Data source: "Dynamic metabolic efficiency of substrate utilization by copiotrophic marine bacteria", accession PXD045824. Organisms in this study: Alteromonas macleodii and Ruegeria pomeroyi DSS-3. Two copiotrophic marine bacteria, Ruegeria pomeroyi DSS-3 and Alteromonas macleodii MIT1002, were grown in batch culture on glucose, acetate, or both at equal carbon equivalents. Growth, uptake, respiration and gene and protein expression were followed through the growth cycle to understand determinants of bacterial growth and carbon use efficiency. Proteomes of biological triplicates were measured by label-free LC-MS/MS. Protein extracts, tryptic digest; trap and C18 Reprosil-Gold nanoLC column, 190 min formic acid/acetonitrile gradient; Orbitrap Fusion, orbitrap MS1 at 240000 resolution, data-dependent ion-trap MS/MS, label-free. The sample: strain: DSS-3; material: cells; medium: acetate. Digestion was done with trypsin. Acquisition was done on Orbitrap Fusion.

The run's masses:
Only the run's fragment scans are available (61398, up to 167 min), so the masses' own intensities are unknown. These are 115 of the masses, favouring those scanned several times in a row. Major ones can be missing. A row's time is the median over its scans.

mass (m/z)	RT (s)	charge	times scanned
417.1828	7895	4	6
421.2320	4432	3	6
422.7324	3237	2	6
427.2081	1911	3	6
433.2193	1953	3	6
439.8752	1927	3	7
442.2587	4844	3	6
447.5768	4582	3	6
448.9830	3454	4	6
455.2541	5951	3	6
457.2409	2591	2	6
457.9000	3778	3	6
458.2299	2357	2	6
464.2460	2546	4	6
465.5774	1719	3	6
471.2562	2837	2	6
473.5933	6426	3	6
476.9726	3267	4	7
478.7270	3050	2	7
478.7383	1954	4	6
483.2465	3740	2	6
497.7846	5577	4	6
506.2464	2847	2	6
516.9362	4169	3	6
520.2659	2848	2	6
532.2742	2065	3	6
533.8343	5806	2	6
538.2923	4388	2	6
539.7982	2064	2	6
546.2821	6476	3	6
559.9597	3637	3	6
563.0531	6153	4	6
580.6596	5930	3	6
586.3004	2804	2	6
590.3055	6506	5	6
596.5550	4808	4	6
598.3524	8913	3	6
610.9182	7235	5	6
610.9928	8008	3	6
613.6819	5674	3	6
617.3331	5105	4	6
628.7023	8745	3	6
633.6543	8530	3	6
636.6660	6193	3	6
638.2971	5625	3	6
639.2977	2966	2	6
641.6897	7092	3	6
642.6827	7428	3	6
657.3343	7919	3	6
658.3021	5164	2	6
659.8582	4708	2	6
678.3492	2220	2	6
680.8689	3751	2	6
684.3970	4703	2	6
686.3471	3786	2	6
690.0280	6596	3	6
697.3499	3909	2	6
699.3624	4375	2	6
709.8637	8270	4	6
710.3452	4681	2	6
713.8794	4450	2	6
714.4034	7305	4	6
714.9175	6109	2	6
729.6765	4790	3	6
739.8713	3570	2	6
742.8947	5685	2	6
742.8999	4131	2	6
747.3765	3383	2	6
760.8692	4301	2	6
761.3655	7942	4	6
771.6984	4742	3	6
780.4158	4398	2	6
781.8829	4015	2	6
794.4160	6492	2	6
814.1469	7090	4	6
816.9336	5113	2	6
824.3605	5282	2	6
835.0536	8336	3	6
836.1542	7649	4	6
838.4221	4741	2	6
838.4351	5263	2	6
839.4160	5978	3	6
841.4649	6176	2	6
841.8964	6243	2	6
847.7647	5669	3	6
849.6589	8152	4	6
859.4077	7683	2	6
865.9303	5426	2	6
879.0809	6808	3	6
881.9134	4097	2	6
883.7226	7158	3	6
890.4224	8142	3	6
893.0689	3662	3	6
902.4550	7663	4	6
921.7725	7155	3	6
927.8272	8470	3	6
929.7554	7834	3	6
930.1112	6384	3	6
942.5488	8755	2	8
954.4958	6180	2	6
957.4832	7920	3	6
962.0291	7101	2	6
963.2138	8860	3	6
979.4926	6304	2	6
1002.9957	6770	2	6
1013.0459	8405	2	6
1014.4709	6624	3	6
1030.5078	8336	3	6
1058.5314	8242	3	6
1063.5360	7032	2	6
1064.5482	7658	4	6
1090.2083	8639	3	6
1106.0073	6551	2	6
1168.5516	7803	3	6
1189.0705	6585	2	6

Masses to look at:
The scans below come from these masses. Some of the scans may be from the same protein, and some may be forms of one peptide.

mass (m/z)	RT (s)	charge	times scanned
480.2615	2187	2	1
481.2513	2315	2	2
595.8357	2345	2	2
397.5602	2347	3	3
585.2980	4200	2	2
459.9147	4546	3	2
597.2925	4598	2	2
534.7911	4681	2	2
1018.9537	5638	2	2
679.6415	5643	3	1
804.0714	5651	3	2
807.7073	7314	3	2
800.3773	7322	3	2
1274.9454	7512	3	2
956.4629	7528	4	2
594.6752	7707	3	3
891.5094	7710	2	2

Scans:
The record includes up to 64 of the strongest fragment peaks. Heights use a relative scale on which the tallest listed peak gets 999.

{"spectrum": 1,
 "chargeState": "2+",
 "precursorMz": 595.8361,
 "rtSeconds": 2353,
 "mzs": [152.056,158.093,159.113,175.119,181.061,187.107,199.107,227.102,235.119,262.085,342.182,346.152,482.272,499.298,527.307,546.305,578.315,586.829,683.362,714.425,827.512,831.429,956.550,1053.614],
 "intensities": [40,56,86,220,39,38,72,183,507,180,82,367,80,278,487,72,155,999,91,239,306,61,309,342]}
Candidate peptides: {"HPELSKPQVR": 0.99}
Protein: Peptide/opine/nickel uptake family ABC transporter, periplasmic substrate-binding protein (SPO1543, Q5LT71)
Ions assigned: precursor-18(2+) 586.829; b2 235.119; y9(2+) 527.307; b3-18 346.152; y9 1053.614; y8 956.550; y7 827.512; y4 499.298; y6 714.425; y1 175.119; int PE 227.102; y4-17 482.272; int PE-28 199.107; y1-17 158.093

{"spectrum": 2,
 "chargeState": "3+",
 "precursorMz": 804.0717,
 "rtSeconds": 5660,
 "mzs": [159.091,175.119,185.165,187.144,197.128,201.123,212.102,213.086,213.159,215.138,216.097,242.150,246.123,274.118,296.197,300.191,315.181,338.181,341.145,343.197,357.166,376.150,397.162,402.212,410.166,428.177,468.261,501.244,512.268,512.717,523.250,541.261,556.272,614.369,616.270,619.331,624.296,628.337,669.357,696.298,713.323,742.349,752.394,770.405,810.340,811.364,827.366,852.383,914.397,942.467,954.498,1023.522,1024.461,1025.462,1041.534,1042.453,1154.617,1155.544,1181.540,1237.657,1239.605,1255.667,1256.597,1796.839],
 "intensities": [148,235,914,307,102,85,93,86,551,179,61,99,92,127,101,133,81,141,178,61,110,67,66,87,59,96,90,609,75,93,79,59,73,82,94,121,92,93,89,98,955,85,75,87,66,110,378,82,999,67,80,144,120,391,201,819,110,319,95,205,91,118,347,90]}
Candidate peptides: {"LVSWKPNESITIQSNPDYYR": 0.99}
Protein: Peptide/opine/nickel uptake family ABC transporter, periplasmic substrate-binding protein (SPO1543, Q5LT71)
Ions assigned: y7 914.397; y5 713.323; a2 185.165; y8 1042.453; y3 501.244; b2 213.159; y6 827.366; y10 1256.597; y9 1155.544; int IT-28 187.144; y1 175.119; b11-18 1237.657; b9 1041.534; int IT 215.138; int PNE 341.145; immonium W 159.091; b9-18 1023.522; y2 338.181; b3 300.191; int SW 274.118; b11-18(2+) 619.331; b11 1255.667; y5(2+) 357.166; b10 1154.617; int IT-18 197.128; int IQ 242.150; y5-17 696.298; int PNES 428.177; y4 616.270; b11(2+) 628.337; int PN 212.102; int SW-28 246.123; b4-18 468.261; y15 1796.839; int SWK 402.212; int PD 213.086; int SI 201.123; b5 614.369; int WK 315.181; b8 954.498; b9-18(2+) 512.268; int PDY 376.150; y6-17 810.340; int QS 216.097; int TIQ 343.197; int PNESI 541.261

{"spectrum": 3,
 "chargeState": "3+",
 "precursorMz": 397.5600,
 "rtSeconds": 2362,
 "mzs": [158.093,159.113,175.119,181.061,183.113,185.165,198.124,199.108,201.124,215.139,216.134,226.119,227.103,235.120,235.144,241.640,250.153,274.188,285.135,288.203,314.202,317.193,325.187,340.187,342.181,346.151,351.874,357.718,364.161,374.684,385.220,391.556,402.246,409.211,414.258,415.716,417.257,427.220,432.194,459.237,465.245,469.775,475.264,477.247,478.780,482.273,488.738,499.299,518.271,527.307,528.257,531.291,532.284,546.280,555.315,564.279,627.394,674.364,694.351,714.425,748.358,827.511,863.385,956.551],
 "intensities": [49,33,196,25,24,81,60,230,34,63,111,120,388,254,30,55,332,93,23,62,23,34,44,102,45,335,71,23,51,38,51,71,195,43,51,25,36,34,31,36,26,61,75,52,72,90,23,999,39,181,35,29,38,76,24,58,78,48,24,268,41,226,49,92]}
Same neutral mass as scan 1, in a different charge state and at about the same time. Shared peaks include that scan's b2, y1, y4, y6, y7, y8 and y9(2+).
Candidate peptides: {"HPELSKPQVR": 0.99}
Protein: Peptide/opine/nickel uptake family ABC transporter, periplasmic substrate-binding protein (SPO1543, Q5LT71)
Ions assigned: y4 499.299; int PE 227.103; b3-18 346.151; y4(2+) 250.153; y6 714.425; b2 235.120; int PE-28 199.108; y7 827.511; y1 175.119; y3 402.246; y9(2+) 527.307; int PQ 226.119; int SK 216.134; int PEL 340.187; y2 274.188; y8 956.551; y4-17 482.273; y5 627.394; y8(2+) 478.780; precursor-18(3+) 391.556; y9(3+) 351.874; y8-18(2+) 469.775; int PQ-28 198.124; b5 564.279; y4-17(2+) 241.640; b4 477.247; y3-17 385.220; y7(2+) 414.258; b3 364.161; y1-17 158.093; b6-18 674.364; int PQV 325.187; int LS 201.124; int PELS 427.220; int LS-18 183.113; int PELSK 555.315; y6(2+) 357.718; y5(2+) 314.202

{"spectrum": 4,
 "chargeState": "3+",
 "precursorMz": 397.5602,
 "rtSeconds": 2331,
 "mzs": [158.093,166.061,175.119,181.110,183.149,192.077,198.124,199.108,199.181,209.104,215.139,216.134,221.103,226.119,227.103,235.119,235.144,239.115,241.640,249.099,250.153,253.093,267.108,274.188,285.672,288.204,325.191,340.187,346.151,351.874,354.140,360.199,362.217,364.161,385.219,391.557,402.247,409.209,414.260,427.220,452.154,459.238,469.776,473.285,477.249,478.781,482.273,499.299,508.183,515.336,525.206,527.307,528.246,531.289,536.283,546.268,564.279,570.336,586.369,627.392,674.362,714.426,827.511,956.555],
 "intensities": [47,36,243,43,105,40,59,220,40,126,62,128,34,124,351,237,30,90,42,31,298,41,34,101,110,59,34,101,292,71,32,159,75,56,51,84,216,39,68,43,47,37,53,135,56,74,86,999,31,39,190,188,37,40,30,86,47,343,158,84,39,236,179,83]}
Same precursor as scan 3. Shared peaks include scan 3's y5, y6, y7, y7(2+), y8, y8(2+), y9(2+) and y9(3+).
Candidate peptides: {"HPELSKPQVR": 0.99}
Protein: Peptide/opine/nickel uptake family ABC transporter, periplasmic substrate-binding protein (SPO1543, Q5LT71)
Ions assigned: y4 499.299; int PE 227.103; y4(2+) 250.153; b3-18 346.151; y1 175.119; b2 235.119; y6 714.426; int PE-28 199.108; y3 402.247; y9(2+) 527.307; y7 827.511; int SK 216.134; int PQ 226.119; y2 274.188; int PEL 340.187; y4-17 482.273; b5-18 546.268; y5 627.392; precursor-18(3+) 391.557; y8 956.555; y8(2+) 478.781; y9(3+) 351.874; y7(2+) 414.260; int PQ-28 198.124; b3 364.161; b4 477.249; y8-18(2+) 469.776; y3-17 385.219; y1-17 158.093; b5 564.279; int PELS 427.220; y4-17(2+) 241.640; b6-18 674.362; a5 536.283
Further peaks fit a co-eluting peptide: THDNGVPIANR, charge 3, m/z 398.54; its peaks: b2 239.115; b3 354.140; y3 360.199; y4 473.285; b5 525.206; y5 570.336

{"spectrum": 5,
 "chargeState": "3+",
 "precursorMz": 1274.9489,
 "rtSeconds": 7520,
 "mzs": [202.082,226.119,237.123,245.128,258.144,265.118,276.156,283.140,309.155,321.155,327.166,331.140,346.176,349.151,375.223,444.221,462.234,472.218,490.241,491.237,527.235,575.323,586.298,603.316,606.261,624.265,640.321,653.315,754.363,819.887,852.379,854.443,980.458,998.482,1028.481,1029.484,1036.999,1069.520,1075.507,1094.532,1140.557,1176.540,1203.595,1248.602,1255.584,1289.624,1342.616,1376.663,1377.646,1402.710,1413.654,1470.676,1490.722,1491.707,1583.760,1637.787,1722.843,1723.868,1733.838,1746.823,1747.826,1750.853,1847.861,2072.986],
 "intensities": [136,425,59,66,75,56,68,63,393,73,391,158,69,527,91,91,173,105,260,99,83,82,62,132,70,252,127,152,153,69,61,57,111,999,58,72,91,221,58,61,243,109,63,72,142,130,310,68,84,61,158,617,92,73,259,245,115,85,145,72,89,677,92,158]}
Candidate peptides: {"NSFLSGQYTIHQNFLPQTYLGASDAAPFTYDVEK": 0.99}
Protein: Peptide/opine/nickel uptake family ABC transporter, periplasmic substrate-binding protein (SPO1543, Q5LT71)
Ions assigned: y8 998.482; b15 1750.853; y14 1470.676; b3 349.151; int PQ 226.119; int PQT-18 309.155; int PQT 327.166; y12 1342.616; y15 1583.760; int PFTYD 624.265; y10 1140.557; y9 1069.520; b4 462.234; y13 1413.654; y19 2072.986; b3-18 331.140; y6 754.363; y5 653.315; b15-17 1733.838; y11 1255.584; b2 202.082; int PQTYL 603.316; y8-17(2+) 491.237; y17 1847.861; y3 375.223; b4-18 444.221; y19(2+) 1036.999; y16+i 1747.826; int HQNF 527.235; y2-18 258.144; a3 321.155; b11 1248.602; y16 1746.823; int PFT 346.176; y2 276.156; b12 1376.663; int PF 245.128; int YT-28 237.123; y19-17(2+) 1028.481; int YT 265.118

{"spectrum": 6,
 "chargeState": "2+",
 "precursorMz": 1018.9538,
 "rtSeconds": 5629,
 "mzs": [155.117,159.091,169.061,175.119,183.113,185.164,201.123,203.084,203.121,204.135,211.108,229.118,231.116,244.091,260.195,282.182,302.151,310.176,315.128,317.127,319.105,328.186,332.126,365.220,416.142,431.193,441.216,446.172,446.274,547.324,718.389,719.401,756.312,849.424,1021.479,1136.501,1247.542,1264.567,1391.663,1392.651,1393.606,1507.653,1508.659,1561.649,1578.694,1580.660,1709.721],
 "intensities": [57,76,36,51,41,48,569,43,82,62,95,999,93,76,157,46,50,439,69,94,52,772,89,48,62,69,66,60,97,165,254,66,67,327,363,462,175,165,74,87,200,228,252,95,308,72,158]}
Candidate peptides: {"EVVMANEQDGDMGNTWLK": 0.99}
Protein: Peptide/opine/nickel uptake family ABC transporter, periplasmic substrate-binding protein (SPO1543, Q5LT71)
Ions assigned: b2 229.118; b3 328.186; a2 201.123; y10 1136.501; b3-18 310.176; y9 1021.479; y7 849.424; y14 1578.694; y6 718.389; y13+i 1508.659; y13 1507.653; y12 1393.606; y11-17 1247.542; y11 1264.567; y4 547.324; y15 1709.721; y2 260.195; y3 446.274; b2-18 211.108; y14-17 1561.649; int MAN 317.127; int VM 231.116; int VM-28 203.121; int NE 244.091; immonium W 159.091; int ANE 315.128; b7-17 756.312; b4-18 441.216; int QDGD 416.142; int MANE 446.172; int VMA 302.151; int MA 203.084

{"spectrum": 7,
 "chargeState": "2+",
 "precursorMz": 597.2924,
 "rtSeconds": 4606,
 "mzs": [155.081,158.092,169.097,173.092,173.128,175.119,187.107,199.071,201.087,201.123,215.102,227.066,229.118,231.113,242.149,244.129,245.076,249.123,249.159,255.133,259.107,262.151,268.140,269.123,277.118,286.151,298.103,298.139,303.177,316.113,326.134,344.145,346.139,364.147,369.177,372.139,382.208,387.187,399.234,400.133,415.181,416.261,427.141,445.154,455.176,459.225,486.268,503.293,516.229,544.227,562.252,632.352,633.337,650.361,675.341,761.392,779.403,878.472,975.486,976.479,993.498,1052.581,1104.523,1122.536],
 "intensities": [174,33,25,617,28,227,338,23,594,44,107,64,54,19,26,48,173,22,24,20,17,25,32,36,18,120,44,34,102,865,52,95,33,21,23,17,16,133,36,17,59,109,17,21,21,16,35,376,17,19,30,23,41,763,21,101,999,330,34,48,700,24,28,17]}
Candidate peptides: {"AEDVEFSLQR": 0.99}
Protein: Peptide/opine/nickel uptake family ABC transporter, periplasmic substrate-binding protein (SPO1543, Q5LT71)
Ions assigned: y6 779.403; b3 316.113; y5 650.361; y8 993.498; a2 173.092; b2 201.087; y4 503.293; int DV-28 187.107; y7 878.472; y1 175.119; int ED 245.076; a4 387.187; y2-17 286.151; y3 416.261; int DV 215.102; y2 303.177; y6-18 761.392; int EDV 344.145; int ED-18 227.066; b4 415.181; int VE 229.118; int EDV-18 326.134; y8-17 976.479; int SL 201.123; b3-18 298.103; y5-17 633.337; y3-17 399.234; y4-17 486.268; y8-18 975.486; y1-17 158.092; int EFS-18 346.139; int SL-28 173.128; y9-18 1104.523; int LQ 242.149; y5-18 632.352; int EF-28 249.123; int EFS 364.147; b5 544.227; int EF 277.118; int EF-18 259.107; y9 1122.536; a5 516.229

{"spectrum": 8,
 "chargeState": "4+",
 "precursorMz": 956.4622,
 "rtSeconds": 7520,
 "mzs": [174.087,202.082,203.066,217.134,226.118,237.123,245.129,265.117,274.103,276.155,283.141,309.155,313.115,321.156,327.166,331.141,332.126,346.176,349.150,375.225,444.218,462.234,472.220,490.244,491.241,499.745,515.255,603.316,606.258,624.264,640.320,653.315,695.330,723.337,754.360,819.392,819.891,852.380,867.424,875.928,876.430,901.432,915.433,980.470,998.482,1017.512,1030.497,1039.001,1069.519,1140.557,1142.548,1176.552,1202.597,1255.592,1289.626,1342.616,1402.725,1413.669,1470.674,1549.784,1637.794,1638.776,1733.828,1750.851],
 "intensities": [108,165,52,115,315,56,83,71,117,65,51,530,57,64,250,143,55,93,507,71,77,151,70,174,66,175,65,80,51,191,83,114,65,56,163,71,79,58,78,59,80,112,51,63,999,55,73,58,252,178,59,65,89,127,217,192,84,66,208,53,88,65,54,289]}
Same neutral mass as scan 5, in a different charge state and at about the same time. Shared peaks include that scan's y6, y8, y9, y10, y11, y12, y13 and y14.
Candidate peptides: {"NSFLSGQYTIHQNFLPQTYLGASDAAPFTYDVEK": 0.99}
Protein: Peptide/opine/nickel uptake family ABC transporter, periplasmic substrate-binding protein (SPO1543, Q5LT71)
Ions assigned: y8 998.482; b3 349.150; int PQ 226.118; b15 1750.851; y9 1069.519; y5(2+) 327.166; y14 1470.674; y12 1342.616; int PFTYD 624.264; y10 1140.557; y8(2+) 499.745; y4 490.244; b2 202.082; y6 754.360; b4 462.234; b3-18 331.141; y11 1255.592; int ASD 274.103; int PF-28 217.134; y5 653.315; y7 901.432; a2 174.087; int PFT 346.176; b14 1637.794; int PF 245.129; int PQTYL 603.316; b15(2+)+i 876.430; b14(2+)+i 819.891; b15-17(2+) 867.424; b4-18 444.218; y27(3+) 1030.497; b14(2+) 819.392; int YT 265.117; y3 375.225; y13 1413.669; y2 276.155; a3 321.156; y8-18 980.470; b15(2+) 875.928; b18(2+) 1039.001; int YT-28 237.123; int PFTYDV 723.337; b3-17 332.126; b15-17 1733.828; int SD 203.066; y17-18(2+) 915.433

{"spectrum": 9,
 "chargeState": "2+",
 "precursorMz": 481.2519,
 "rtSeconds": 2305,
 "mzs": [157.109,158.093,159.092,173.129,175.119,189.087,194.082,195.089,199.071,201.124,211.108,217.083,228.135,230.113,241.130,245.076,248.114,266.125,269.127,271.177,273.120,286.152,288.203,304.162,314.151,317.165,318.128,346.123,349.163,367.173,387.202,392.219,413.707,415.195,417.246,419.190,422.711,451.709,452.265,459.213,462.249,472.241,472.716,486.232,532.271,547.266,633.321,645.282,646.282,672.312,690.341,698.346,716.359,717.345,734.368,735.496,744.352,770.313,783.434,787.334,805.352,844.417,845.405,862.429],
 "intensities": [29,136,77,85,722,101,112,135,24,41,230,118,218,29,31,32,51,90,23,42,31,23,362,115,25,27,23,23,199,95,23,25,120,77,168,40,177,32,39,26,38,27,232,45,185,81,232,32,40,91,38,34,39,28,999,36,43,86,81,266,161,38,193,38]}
Candidate peptides: {"VQTTDEIR": 0.99}
Protein: Uncharacterized protein (HW564_01740, A0A850LBZ7)
Ions assigned: y6 734.368; y1 175.119; y2 288.203; y5 633.321; b2-17 211.108; b2 228.135; y7-17 845.405; y4 532.271; y7-18(2+) 422.711; y3 417.246; y1-17 158.093; int TD 217.083; int TD-28 189.087; y2-17 271.177; y6-18 716.359; y7 862.429; y7-18 844.417; int DE 245.076; y1-18 157.109; int QT 230.113; y6-17 717.345; y5(2+) 317.165; int TDEI 459.213; int TD-18 199.071; int TTD 318.128; int TDE 346.123
Further peaks fit a co-eluting peptide: REEAWDR, charge 2, m/z 481.23; its peaks: b2 286.152; b3 415.195; b4 486.232; y4 547.266; b5 672.312; b6 787.334; y6 805.352

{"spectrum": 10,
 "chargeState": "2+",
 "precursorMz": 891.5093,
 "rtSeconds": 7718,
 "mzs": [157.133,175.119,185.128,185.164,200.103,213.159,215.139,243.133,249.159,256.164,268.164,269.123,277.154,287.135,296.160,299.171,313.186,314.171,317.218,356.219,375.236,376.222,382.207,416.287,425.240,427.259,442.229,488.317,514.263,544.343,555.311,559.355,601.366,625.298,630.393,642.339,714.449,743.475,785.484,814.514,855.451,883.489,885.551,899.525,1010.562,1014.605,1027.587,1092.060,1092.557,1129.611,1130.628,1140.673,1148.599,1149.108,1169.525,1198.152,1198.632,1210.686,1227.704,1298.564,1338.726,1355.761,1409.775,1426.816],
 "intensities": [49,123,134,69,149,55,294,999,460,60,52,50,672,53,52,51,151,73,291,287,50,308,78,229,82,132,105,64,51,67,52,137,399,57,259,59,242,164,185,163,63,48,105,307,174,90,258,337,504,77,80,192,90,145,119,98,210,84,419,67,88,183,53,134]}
Candidate peptides: {"IEIAQSLQNALGQVGIK": 0.99}
Protein: Peptide/opine/nickel uptake family ABC transporter, periplasmic substrate-binding protein (SPO1543, Q5LT71)
Ions assigned: b2 243.133; y12 1227.704; y6 601.366; y9 899.525; a2 215.139; y3 317.218; b3 356.219; y10 1027.587; y7 714.449; y4 416.287; y11 1140.673; y8 785.484; y13 1355.761; y10-17 1010.562; int IAQ 313.186; int AQ 200.103; y14 1426.816; int IA 185.128; b4 427.259; int EIAQ 442.229; y13-17 1338.726; y12-17 1210.686; int EIA 314.171; y5 544.343; b6 642.339; int AQS 287.135; y14-17 1409.775; int EIA-18 296.160; b5 555.311; int NAL 299.171; int AQS-18 269.123; int IA-28 157.133; b8 883.489
Further peaks fit a co-eluting peptide: YLVLPMRPEGSEGLDEAALAALVTR, charge 3, m/z 891.14; its peaks: y1 175.119; b2 277.154; y3 375.236; b3 376.222; y4 488.317; y5 559.355; y6 630.393; y7 743.475; y8 814.514; y9 885.551

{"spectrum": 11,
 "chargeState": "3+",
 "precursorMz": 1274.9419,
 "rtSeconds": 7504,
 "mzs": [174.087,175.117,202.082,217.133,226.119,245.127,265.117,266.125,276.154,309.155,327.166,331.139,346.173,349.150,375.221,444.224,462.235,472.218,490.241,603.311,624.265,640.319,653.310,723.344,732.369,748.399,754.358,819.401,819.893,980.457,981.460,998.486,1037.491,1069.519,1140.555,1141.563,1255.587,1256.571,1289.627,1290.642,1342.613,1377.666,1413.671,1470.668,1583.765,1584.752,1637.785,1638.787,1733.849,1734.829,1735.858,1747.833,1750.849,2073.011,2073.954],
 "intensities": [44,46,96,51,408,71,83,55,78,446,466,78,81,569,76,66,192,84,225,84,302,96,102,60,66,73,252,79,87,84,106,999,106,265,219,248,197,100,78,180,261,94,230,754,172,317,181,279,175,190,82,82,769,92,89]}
Same neutral mass as scan 8, at another charge and at about the same time. Shared peaks include scan 8's y6, y8, y9, y10, y11, y12, y13 and y14.
Candidate peptides: {"NSFLSGQYTIHQNFLPQTYLGASDAAPFTYDVEK": 0.99}
Protein: Peptide/opine/nickel uptake family ABC transporter, periplasmic substrate-binding protein (SPO1543, Q5LT71)
Ions assigned: y8 998.486; b15 1750.849; y14 1470.668; b3 349.150; y5(2+) 327.166; int PQ 226.119; int PFTYD 624.265; b14+i 1638.787; y9 1069.519; y12 1342.613; y6 754.358; y10+i 1141.563; y13 1413.671; y4 490.241; y10 1140.555; y11 1255.587; b4 462.235; b14 1637.785; b15-17 1733.849; y15 1583.765; y8-17 981.460; y5 653.310; b2 202.082; b25(2+) 1377.666; y19 2073.011; b9-18 980.457; int PQTYL 603.311; int YT 265.117; int PFT 346.173; b14(2+) 819.401; b3-18 331.139; y2 276.154; y3 375.221; int PF 245.127; b4-18 444.224; int HQ 266.125; int PF-28 217.133; a2 174.087

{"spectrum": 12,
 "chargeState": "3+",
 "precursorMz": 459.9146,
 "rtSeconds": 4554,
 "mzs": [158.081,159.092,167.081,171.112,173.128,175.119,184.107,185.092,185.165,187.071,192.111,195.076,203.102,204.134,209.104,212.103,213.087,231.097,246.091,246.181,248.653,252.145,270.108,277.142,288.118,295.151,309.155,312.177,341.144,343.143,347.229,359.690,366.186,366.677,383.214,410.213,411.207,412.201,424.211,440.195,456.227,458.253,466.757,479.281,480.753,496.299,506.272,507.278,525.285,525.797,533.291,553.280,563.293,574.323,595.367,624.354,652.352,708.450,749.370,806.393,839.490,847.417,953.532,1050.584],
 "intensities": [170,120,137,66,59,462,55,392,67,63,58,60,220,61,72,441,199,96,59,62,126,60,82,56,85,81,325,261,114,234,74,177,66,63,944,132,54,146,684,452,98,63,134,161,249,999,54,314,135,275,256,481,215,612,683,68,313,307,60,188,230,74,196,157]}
Candidate peptides: {"ETPPNMLVIAHR": 0.99}
Protein: Peptide/opine/nickel uptake family ABC transporter, periplasmic substrate-binding protein (SPO1543, Q5LT71)
Ions assigned: y4 496.299; y3 383.214; y5 595.367; y10(2+) 574.323; int PPNML 553.280; y1 175.119; int PPNM 440.195; int PN 212.103; int PPN 309.155; int PPNMLV 652.352; y6 708.450; y9(2+) 525.797; y2 312.177; int PNM 343.143; y7 839.490; a2 203.102; b2-18 213.087; y8 953.532; y9 1050.584; y4(2+) 248.653; int PNML 456.227; b2 231.097; y2-17 295.151; int AH 209.104; y3-17 366.186; int NM 246.091; y3(2+) 192.111; int PN-28 184.107

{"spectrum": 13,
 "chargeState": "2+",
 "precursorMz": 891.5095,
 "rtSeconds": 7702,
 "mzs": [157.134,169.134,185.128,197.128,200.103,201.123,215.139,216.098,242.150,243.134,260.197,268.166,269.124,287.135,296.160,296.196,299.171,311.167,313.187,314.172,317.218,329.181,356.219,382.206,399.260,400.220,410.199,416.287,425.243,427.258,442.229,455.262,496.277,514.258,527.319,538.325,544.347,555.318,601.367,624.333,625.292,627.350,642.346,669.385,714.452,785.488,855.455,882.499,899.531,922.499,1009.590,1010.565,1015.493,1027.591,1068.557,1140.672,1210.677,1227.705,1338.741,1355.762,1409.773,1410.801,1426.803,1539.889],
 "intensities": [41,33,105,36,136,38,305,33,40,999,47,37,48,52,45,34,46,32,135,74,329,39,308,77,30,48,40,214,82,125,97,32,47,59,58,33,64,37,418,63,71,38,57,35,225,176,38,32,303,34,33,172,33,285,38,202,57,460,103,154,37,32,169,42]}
Same precursor as scan 10 and at about the same time. Recurring here: that scan's y7, y8, y9, y10, y11, y12, y13 and y14.
Candidate peptides: {"IEIAQSLQNALGQVGIK": 0.99}
Protein: Peptide/opine/nickel uptake family ABC transporter, periplasmic substrate-binding protein (SPO1543, Q5LT71)
Ions assigned: b2 243.134; y12 1227.705; y6 601.367; y3 317.218; b3 356.219; a2 215.139; y9 899.531; y10 1027.591; y7 714.452; y4 416.287; y11 1140.672; y8 785.488; y10-17 1010.565; y14 1426.803; y13 1355.762; int AQ 200.103; int IAQ 313.187; b4 427.258; int IA 185.128; y13-17 1338.741; int EIAQ 442.229; int EIA 314.172; y5 544.347; b6-18 624.333; y5-17 527.319; y12-17 1210.677; b6 642.346; int AQS 287.135; int AQS-18 269.124; int IAQS 400.220; y2 260.197; int NAL 299.171; int EIA-18 296.160; y15 1539.889; int IA-28 157.134; int LQ 242.150; int QSL 329.181; int SL 201.123; b5 555.318; y14-17 1409.773; y13-18(2+) 669.385; int QS 216.098; precursor-18(2+) 882.499; y4-17 399.260

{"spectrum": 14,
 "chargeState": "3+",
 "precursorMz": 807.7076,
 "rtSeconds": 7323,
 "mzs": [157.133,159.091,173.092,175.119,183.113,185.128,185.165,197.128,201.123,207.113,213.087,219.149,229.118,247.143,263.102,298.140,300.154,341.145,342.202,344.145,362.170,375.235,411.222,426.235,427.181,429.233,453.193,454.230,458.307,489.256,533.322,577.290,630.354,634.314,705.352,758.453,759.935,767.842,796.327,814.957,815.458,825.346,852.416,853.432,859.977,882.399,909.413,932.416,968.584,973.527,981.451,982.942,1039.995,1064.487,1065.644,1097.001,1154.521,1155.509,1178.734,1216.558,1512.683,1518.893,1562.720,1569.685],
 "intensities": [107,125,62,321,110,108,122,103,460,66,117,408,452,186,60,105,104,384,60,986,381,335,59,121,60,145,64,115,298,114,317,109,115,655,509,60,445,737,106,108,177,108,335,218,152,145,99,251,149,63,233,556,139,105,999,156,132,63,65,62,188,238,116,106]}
Candidate peptides: {"IDDITTLDPAESFEFAGSDLSR + a sodium ion in place of a proton (+21.982 Da) (site open)": 0.90}
Protein: Peptide/opine/nickel uptake family ABC transporter, periplasmic substrate-binding protein (SPO1543, Q5LT71)
Ions assigned: b3 344.145; y6 634.314; y18(2+) 982.942; y7 705.352; a2 201.123; b2 229.118; y3 375.235; y8 852.416; y1 175.119; y17(2+) 932.416; y9 981.451; y14 1512.683; y20(2+) 1097.001; y21(2+) 1154.521; y5 577.290; y15(2+) 825.346; b14 1569.685; int PAE 298.140; b8 909.413; int TTLD(+21.98) 453.193

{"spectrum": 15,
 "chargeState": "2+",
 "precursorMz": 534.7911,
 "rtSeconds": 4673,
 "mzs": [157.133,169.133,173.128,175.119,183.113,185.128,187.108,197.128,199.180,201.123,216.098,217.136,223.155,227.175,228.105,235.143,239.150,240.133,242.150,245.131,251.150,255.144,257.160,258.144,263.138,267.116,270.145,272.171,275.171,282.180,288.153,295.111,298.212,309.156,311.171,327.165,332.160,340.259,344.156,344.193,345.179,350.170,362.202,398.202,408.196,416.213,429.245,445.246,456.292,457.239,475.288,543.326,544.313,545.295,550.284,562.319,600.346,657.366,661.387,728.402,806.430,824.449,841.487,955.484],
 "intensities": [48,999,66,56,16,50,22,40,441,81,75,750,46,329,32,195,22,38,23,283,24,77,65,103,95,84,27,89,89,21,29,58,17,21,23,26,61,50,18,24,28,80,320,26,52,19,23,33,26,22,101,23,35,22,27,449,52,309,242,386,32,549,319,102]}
Candidate peptides: {"LMYVSLSQK": 0.99}
Protein: Peptide/opine/nickel uptake family ABC transporter, periplasmic substrate-binding protein (SPO1543, Q5LT71)
Ions assigned: a2 217.136; y7 824.449; y5 562.319; y3 362.202; b2 245.131; y6 661.387; int YV-28 235.143; y2-17 258.144; y8 955.484; y4 475.288; int YV 263.138; y2 275.171; int MY-28 267.116; int SL 201.123; int YVS 350.170; int SQ 216.098; int SL-28 173.128; y2-18 257.160; int YVS-18 332.160; int MY 295.111; b3 408.196; y5-18 544.313; int SLS 288.153; y3-17 345.179; int SLS-18 270.145; y3-18 344.193; int VS 187.108; y5-17 545.295; int SLSQ 416.213; int SL-18 183.113
Further peaks fit a co-eluting peptide: LIIAGGSAIPR, charge 2, m/z 534.33; its peaks: y1 175.119; b2 227.175; y2 272.171; b3 340.259; y4 456.292; y5 543.326; y6 600.346; y7 657.366; y8 728.402; y9 841.487

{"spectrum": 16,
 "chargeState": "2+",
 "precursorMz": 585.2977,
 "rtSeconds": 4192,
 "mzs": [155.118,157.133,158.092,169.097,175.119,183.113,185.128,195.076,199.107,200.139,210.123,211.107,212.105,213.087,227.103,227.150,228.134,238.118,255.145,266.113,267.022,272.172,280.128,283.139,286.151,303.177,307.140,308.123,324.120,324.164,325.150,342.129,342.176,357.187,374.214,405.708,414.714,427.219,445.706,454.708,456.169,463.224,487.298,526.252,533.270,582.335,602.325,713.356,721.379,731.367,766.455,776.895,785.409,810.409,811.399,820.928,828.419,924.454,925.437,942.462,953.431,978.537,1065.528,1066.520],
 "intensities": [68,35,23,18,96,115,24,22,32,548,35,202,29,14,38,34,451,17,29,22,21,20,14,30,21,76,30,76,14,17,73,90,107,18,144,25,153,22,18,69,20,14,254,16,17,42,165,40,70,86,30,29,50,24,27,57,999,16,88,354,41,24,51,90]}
Candidate peptides: {"NLNPEDIAGAR": 0.99}
Protein: Peptide/opine/nickel uptake family ABC transporter, periplasmic substrate-binding protein (SPO1543, Q5LT71)
Ions assigned: y8 828.419; a2 200.139; b2 228.134; y9 942.462; y5 487.298; b2-17 211.107; y6 602.325; y8(2+) 414.714; y4 374.214; b3 342.176; y1 175.119; int PED 342.129; y9-17 925.437; y7 731.367; y3 303.177; b3-17 325.150; y7-18 713.356; int PE 227.103; int IA-28 157.133; b2-18 210.123; int PE-28 199.107; int NP 212.105; y8-17 811.399; y8-18(2+) 405.708; int IA 185.128; y8-18 810.409; y1-17 158.092; y3-17 286.151; int NPED 456.169; y4-17 357.187; b3-18 324.164; int PEDIA 526.252; y9-17(2+) 463.224; int PED-18 324.120

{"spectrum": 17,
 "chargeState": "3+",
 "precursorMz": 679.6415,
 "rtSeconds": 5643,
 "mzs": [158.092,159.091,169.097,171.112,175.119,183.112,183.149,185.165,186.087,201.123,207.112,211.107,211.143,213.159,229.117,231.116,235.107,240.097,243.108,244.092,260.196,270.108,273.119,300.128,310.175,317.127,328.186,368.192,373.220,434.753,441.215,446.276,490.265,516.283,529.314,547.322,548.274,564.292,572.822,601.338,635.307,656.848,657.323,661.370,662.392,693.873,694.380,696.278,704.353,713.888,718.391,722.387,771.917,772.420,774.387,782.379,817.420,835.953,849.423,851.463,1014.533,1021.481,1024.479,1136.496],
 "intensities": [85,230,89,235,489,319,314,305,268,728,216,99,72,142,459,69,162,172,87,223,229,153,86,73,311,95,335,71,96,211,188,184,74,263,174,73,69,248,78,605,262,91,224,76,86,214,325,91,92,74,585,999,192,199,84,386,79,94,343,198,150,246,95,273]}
The same neutral mass as scan 6, in a different charge state and at about the same time. The peaks in common include scan 6's b3, y2, y3, y4, y6, y7, y9 and y10.
Candidate peptides: {"EVVMANEQDGDMGNTWLK": 0.99}
Protein: Peptide/opine/nickel uptake family ABC transporter, periplasmic substrate-binding protein (SPO1543, Q5LT71)
Ions assigned: a2 201.123; y6 718.391; b2 229.117; y7 849.423; b3 328.186; b3-18 310.175; y10 1136.496; y9 1021.481; immonium W 159.091; y2 260.196; b4-18 441.215; y3 446.276; y4-18 529.314; b2-18 211.107; int MAN 317.127; int GNT 273.119; y5 661.370; y4 547.322

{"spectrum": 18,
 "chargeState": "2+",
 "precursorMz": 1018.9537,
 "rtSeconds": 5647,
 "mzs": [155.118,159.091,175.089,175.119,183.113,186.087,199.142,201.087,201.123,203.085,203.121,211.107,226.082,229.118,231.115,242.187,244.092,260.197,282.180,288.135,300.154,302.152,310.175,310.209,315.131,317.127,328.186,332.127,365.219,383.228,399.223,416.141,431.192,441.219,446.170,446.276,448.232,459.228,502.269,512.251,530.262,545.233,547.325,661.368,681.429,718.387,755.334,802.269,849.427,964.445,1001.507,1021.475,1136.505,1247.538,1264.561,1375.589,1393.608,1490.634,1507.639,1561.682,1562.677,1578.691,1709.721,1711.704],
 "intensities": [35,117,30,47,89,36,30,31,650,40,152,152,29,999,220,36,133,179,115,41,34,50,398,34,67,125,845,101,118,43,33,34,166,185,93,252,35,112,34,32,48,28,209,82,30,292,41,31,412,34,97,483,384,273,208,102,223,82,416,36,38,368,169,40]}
The same precursor as scan 6 and at about the same time. Shared peaks include scan 6's y7, y9, y10, y11, y12, y13, y14 and y15.
Candidate peptides: {"EVVMANEQDGDMGNTWLK": 0.99}
Protein: Peptide/opine/nickel uptake family ABC transporter, periplasmic substrate-binding protein (SPO1543, Q5LT71)
Ions assigned: b2 229.118; b3 328.186; a2 201.123; y9 1021.475; y13 1507.639; y7 849.427; b3-18 310.175; y10 1136.505; y14 1578.691; y6 718.387; y11-17 1247.538; y3 446.276; y12 1393.608; int VM 231.115; y4 547.325; y11 1264.561; b4-18 441.219; y2 260.197; y15 1709.721; b2-18 211.107; int VM-28 203.121; int NE 244.092; int MAN 317.127; immonium W 159.091; b4 459.228; y12-18 1375.589; int MANE 446.170; y5 661.368; y13-17 1490.634; int ANE 315.131; int VMA 302.152; b5 530.262; b7-18 755.334; int TW 288.135; int MA 203.085; int AN 186.087; y2-18 242.187; a5 502.269; y8 964.445; int QDGD 416.141; b5-18 512.251; int VV 199.142; int MA-28 175.089; int NE-18 226.082

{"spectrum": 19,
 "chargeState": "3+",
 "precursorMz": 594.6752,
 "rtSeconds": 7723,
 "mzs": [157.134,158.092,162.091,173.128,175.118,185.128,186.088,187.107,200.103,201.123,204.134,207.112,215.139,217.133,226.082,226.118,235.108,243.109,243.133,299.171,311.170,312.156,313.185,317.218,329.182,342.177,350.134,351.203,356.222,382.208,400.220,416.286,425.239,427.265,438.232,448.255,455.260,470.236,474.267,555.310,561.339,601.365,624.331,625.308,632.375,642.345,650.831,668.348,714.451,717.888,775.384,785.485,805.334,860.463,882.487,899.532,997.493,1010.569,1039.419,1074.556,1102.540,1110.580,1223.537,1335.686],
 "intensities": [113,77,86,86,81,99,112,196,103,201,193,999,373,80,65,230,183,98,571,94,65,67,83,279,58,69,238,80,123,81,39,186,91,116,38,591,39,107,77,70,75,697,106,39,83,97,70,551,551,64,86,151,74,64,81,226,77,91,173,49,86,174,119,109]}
The same neutral mass as scan 10, in a different charge state and at about the same time. Shared peaks include scan 10's b5, b6, y3, y4, y6, y7, y8 and y9.
Candidate peptides: {"IEIAQSLQNALGQVGIK": 0.95}
Protein: Peptide/opine/nickel uptake family ABC transporter, periplasmic substrate-binding protein (SPO1543, Q5LT71)
Ions assigned: y6 601.365; b2 243.133; y7 714.451; a2 215.139; y3 317.218; y9 899.532; y4 416.286; y8 785.485; b3 356.222; b6-18 624.331; b6 642.345; int NAL 299.171; y10-17 1010.569; int IAQ 313.185; b5 555.310; int GQVG 342.177; int QSL-18 311.170; int QSL 329.182; int IAQS 400.220

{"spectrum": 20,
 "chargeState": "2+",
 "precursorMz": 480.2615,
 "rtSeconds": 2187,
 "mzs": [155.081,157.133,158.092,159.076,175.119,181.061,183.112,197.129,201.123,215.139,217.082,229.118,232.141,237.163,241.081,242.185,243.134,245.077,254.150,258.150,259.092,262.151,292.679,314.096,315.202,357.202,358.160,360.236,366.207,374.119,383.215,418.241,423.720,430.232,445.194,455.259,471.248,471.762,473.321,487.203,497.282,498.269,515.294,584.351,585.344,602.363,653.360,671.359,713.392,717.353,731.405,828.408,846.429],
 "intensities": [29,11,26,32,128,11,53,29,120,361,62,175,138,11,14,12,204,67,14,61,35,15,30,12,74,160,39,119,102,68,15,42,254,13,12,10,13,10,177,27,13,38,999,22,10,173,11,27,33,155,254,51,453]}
Candidate peptides: {"IDEELKGR": 0.99}
Protein: Peptide/opine/nickel uptake family ABC transporter, periplasmic substrate-binding protein (SPO1543, Q5LT71)
Ions assigned: y7 846.429; y6 731.405; y7(2+) 423.720; y4 473.321; b2 229.118; y5 602.363; y6-18(2+) 357.202; y2 232.141; y1 175.119; a2 201.123; y3 360.236; y6(2+) 366.207; int DEE 374.119; int DE 245.077; int DE-28 217.082; b3 358.160; int EE 259.092; y6-18 713.392; y5-18(2+) 292.679; b4 487.203; y1-17 158.092; y5-18 584.351; int EE-18 241.081; int LK 242.185; y4(2+) 237.163
Further peaks fit a co-eluting peptide: LESDPGVSR, charge 2, m/z 480.24; its peaks: b2 243.134; y2 262.151; y4 418.241; b4 445.194; y5 515.294; y7 717.353

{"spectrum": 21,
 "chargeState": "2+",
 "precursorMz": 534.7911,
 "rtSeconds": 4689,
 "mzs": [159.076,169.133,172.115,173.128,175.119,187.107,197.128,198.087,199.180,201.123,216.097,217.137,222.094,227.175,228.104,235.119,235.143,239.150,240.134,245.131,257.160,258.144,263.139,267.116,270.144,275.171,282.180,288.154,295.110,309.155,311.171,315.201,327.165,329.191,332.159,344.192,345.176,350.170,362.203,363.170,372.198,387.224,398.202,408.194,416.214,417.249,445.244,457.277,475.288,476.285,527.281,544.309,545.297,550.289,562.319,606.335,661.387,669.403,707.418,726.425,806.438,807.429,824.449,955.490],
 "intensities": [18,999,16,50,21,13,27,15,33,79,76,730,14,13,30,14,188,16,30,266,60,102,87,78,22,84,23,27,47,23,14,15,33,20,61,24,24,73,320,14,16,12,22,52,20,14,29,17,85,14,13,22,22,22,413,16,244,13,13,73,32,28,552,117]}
Same precursor as scan 15 and at about the same time. The peaks in common include scan 15's b3, y2, y3, y4, y5, y6, y7 and y8.
Candidate peptides: {"LMYVSLSQK": 0.99}
Protein: Peptide/opine/nickel uptake family ABC transporter, periplasmic substrate-binding protein (SPO1543, Q5LT71)
Ions assigned: a2 217.137; y7 824.449; y5 562.319; y3 362.203; b2 245.131; y6 661.387; int YV-28 235.143; y8 955.490; y2-17 258.144; int YV 263.139; y4 475.288; y2 275.171; int SL 201.123; int MY-28 267.116; int SQ 216.097; int YVS 350.170; int YVS-18 332.159; y2-18 257.160; b3 408.194; int SL-28 173.128; int MY 295.110; y7-18 806.438; y7-17 807.429; int SLS 288.154; y3-18 344.192; y3-17 345.176; int SLS-18 270.144; y5-17 545.297; y5-18 544.309; int SLSQ 416.214; y4-18 457.277; int SQ-18 198.087; int VS 187.107; int VSLS 387.224

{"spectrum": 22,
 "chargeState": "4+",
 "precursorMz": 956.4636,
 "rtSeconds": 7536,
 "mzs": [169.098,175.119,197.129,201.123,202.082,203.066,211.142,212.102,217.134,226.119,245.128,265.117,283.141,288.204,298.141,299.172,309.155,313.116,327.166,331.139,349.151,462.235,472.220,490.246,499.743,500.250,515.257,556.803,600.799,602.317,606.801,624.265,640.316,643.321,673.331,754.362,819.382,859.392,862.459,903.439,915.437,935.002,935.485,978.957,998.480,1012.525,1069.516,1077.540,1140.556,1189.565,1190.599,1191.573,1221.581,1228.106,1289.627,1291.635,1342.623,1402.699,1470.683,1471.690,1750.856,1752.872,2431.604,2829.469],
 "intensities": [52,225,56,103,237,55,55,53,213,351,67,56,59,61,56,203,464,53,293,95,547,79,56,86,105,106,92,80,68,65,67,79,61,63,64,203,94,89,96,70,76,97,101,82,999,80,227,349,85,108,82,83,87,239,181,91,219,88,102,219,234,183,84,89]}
The same neutral mass as scan 5, in a different charge state and at about the same time. The peaks in common include that scan's b4, b15, y6, y8, y9, y10, y12 and y14.
Candidate peptides: {"NSFLSGQYTIHQNFLPQTYLGASDAAPFTYDVEK": 0.90}
Protein: Peptide/opine/nickel uptake family ABC transporter, periplasmic substrate-binding protein (SPO1543, Q5LT71)
Ions assigned: y8 998.480; b3 349.151; int PQ 226.119; y5(2+) 327.166; b2 202.082; b15 1750.856; y9 1069.516; y12 1342.623; int PF-28 217.134; y6 754.362; y8(2+) 499.743; int LS 201.123; y14 1470.683; b3-18 331.139; b14(2+) 819.382; int YTIH 515.257; y4 490.246; y10 1140.556; int PFTYD 624.265; b4 462.235; b16-18(2+) 915.437; int PF 245.128; int YT 265.117; int LP 211.142; int SD 203.066; int AP 169.098

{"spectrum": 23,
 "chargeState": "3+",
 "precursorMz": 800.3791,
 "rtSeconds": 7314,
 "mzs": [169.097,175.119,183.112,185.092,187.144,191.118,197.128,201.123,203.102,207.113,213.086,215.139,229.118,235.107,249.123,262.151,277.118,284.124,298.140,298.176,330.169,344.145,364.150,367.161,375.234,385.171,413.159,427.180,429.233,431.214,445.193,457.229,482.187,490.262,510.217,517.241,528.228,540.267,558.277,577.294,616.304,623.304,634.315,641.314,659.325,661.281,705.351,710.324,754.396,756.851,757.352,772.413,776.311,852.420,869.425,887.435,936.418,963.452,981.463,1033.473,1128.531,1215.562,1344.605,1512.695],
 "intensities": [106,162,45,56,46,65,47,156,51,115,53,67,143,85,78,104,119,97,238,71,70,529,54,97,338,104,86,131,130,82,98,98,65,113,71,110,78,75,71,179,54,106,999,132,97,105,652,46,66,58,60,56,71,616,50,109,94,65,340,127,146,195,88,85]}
Against scan 14, the neutral mass is about 21.99 Da lighter. The peaks in common include that scan's y1, y3, y5, y6, y7, y8, y9 and y14. Moved by the same mass: scan 14's b8 to 887.435.
Candidate peptides: {"IDDITTLDPAESFEFAGSDLSR": 0.99}
Protein: Peptide/opine/nickel uptake family ABC transporter, periplasmic substrate-binding protein (SPO1543, Q5LT71)
Ions assigned: y6 634.315; y7 705.351; y8 852.420; b3 344.145; y9 981.463; y3 375.234; int PAE 298.140; y11 1215.562; y5 577.294; y1 175.119; a2 201.123; y10 1128.531; b2 229.118; b6-18 641.314; a4 429.233; int FE 277.118; int SF-28 207.113; y4 490.262; b8 887.435; int PA 169.097; int PAESFE 661.281; int PAES 385.171; y2 262.151; int DDIT 445.193; b4 457.229; int DPA 284.124; b6 659.325; y12 1344.605; int SF 235.107; y14 1512.695; int DITT 431.214; int FE-28 249.123; b5-18 540.267; b5 558.277; int IT 215.139; b7-18 754.396; y9-18 963.452; y14(2+)+i 757.352; y14(2+) 756.851; b7 772.413; int DP-28 185.092; y6-18 616.304; int ESF 364.150; int DP 213.086; int TT 203.102; b8-18 869.425; int IT-18 197.128; int IT-28 187.144

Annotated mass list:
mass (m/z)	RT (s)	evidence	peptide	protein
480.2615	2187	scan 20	IDEELKGR	Peptide/opine/nickel uptake family ABC transporter, periplasmic substrate-binding protein (Q5LT71)
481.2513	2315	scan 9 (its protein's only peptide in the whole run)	VQTTDEIR	Uncharacterized protein (A0A850LBZ7) (rests on one peptide)
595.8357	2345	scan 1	HPELSKPQVR	Peptide/opine/nickel uptake family ABC transporter, periplasmic substrate-binding protein (Q5LT71)
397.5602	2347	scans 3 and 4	HPELSKPQVR	Peptide/opine/nickel uptake family ABC transporter, periplasmic substrate-binding protein (Q5LT71)
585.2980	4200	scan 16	NLNPEDIAGAR	Peptide/opine/nickel uptake family ABC transporter, periplasmic substrate-binding protein (Q5LT71)
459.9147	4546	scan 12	ETPPNMLVIAHR	Peptide/opine/nickel uptake family ABC transporter, periplasmic substrate-binding protein (Q5LT71)
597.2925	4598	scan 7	AEDVEFSLQR	Peptide/opine/nickel uptake family ABC transporter, periplasmic substrate-binding protein (Q5LT71)
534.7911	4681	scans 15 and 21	LMYVSLSQK	Peptide/opine/nickel uptake family ABC transporter, periplasmic substrate-binding protein (Q5LT71)
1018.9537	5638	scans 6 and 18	EVVMANEQDGDMGNTWLK	Peptide/opine/nickel uptake family ABC transporter, periplasmic substrate-binding protein (Q5LT71)
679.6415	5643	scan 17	EVVMANEQDGDMGNTWLK	Peptide/opine/nickel uptake family ABC transporter, periplasmic substrate-binding protein (Q5LT71)
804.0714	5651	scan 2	LVSWKPNESITIQSNPDYYR	Peptide/opine/nickel uptake family ABC transporter, periplasmic substrate-binding protein (Q5LT71)
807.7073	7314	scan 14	IDDITTLDPAESFEFAGSDLSR plus a sodium ion in place of a proton (+21.982 Da), site not determined	Peptide/opine/nickel uptake family ABC transporter, periplasmic substrate-binding protein (Q5LT71)
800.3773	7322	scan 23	IDDITTLDPAESFEFAGSDLSR	Peptide/opine/nickel uptake family ABC transporter, periplasmic substrate-binding protein (Q5LT71)
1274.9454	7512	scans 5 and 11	NSFLSGQYTIHQNFLPQTYLGASDAAPFTYDVEK	Peptide/opine/nickel uptake family ABC transporter, periplasmic substrate-binding protein (Q5LT71)
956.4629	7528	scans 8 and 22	NSFLSGQYTIHQNFLPQTYLGASDAAPFTYDVEK	Peptide/opine/nickel uptake family ABC transporter, periplasmic substrate-binding protein (Q5LT71)
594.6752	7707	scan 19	IEIAQSLQNALGQVGIK	Peptide/opine/nickel uptake family ABC transporter, periplasmic substrate-binding protein (Q5LT71)
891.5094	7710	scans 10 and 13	IEIAQSLQNALGQVGIK	Peptide/opine/nickel uptake family ABC transporter, periplasmic substrate-binding protein (Q5LT71)

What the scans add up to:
- Scans 1, 2, 3, 4, 5, 6, 7, 8, 10, 11, 12, 13, 14, 15, 16, 17, 18, 19, 20, 21, 22 and 23: 11 peptides of Peptide/opine/nickel uptake family ABC transporter, periplasmic substrate-binding protein (SPO1543, Q5LT71). These scans cover residues 29-62, 115-124, 185-202, 213-232, 265-275, 282-308, 322-355 and 382-398 of its 534 residues.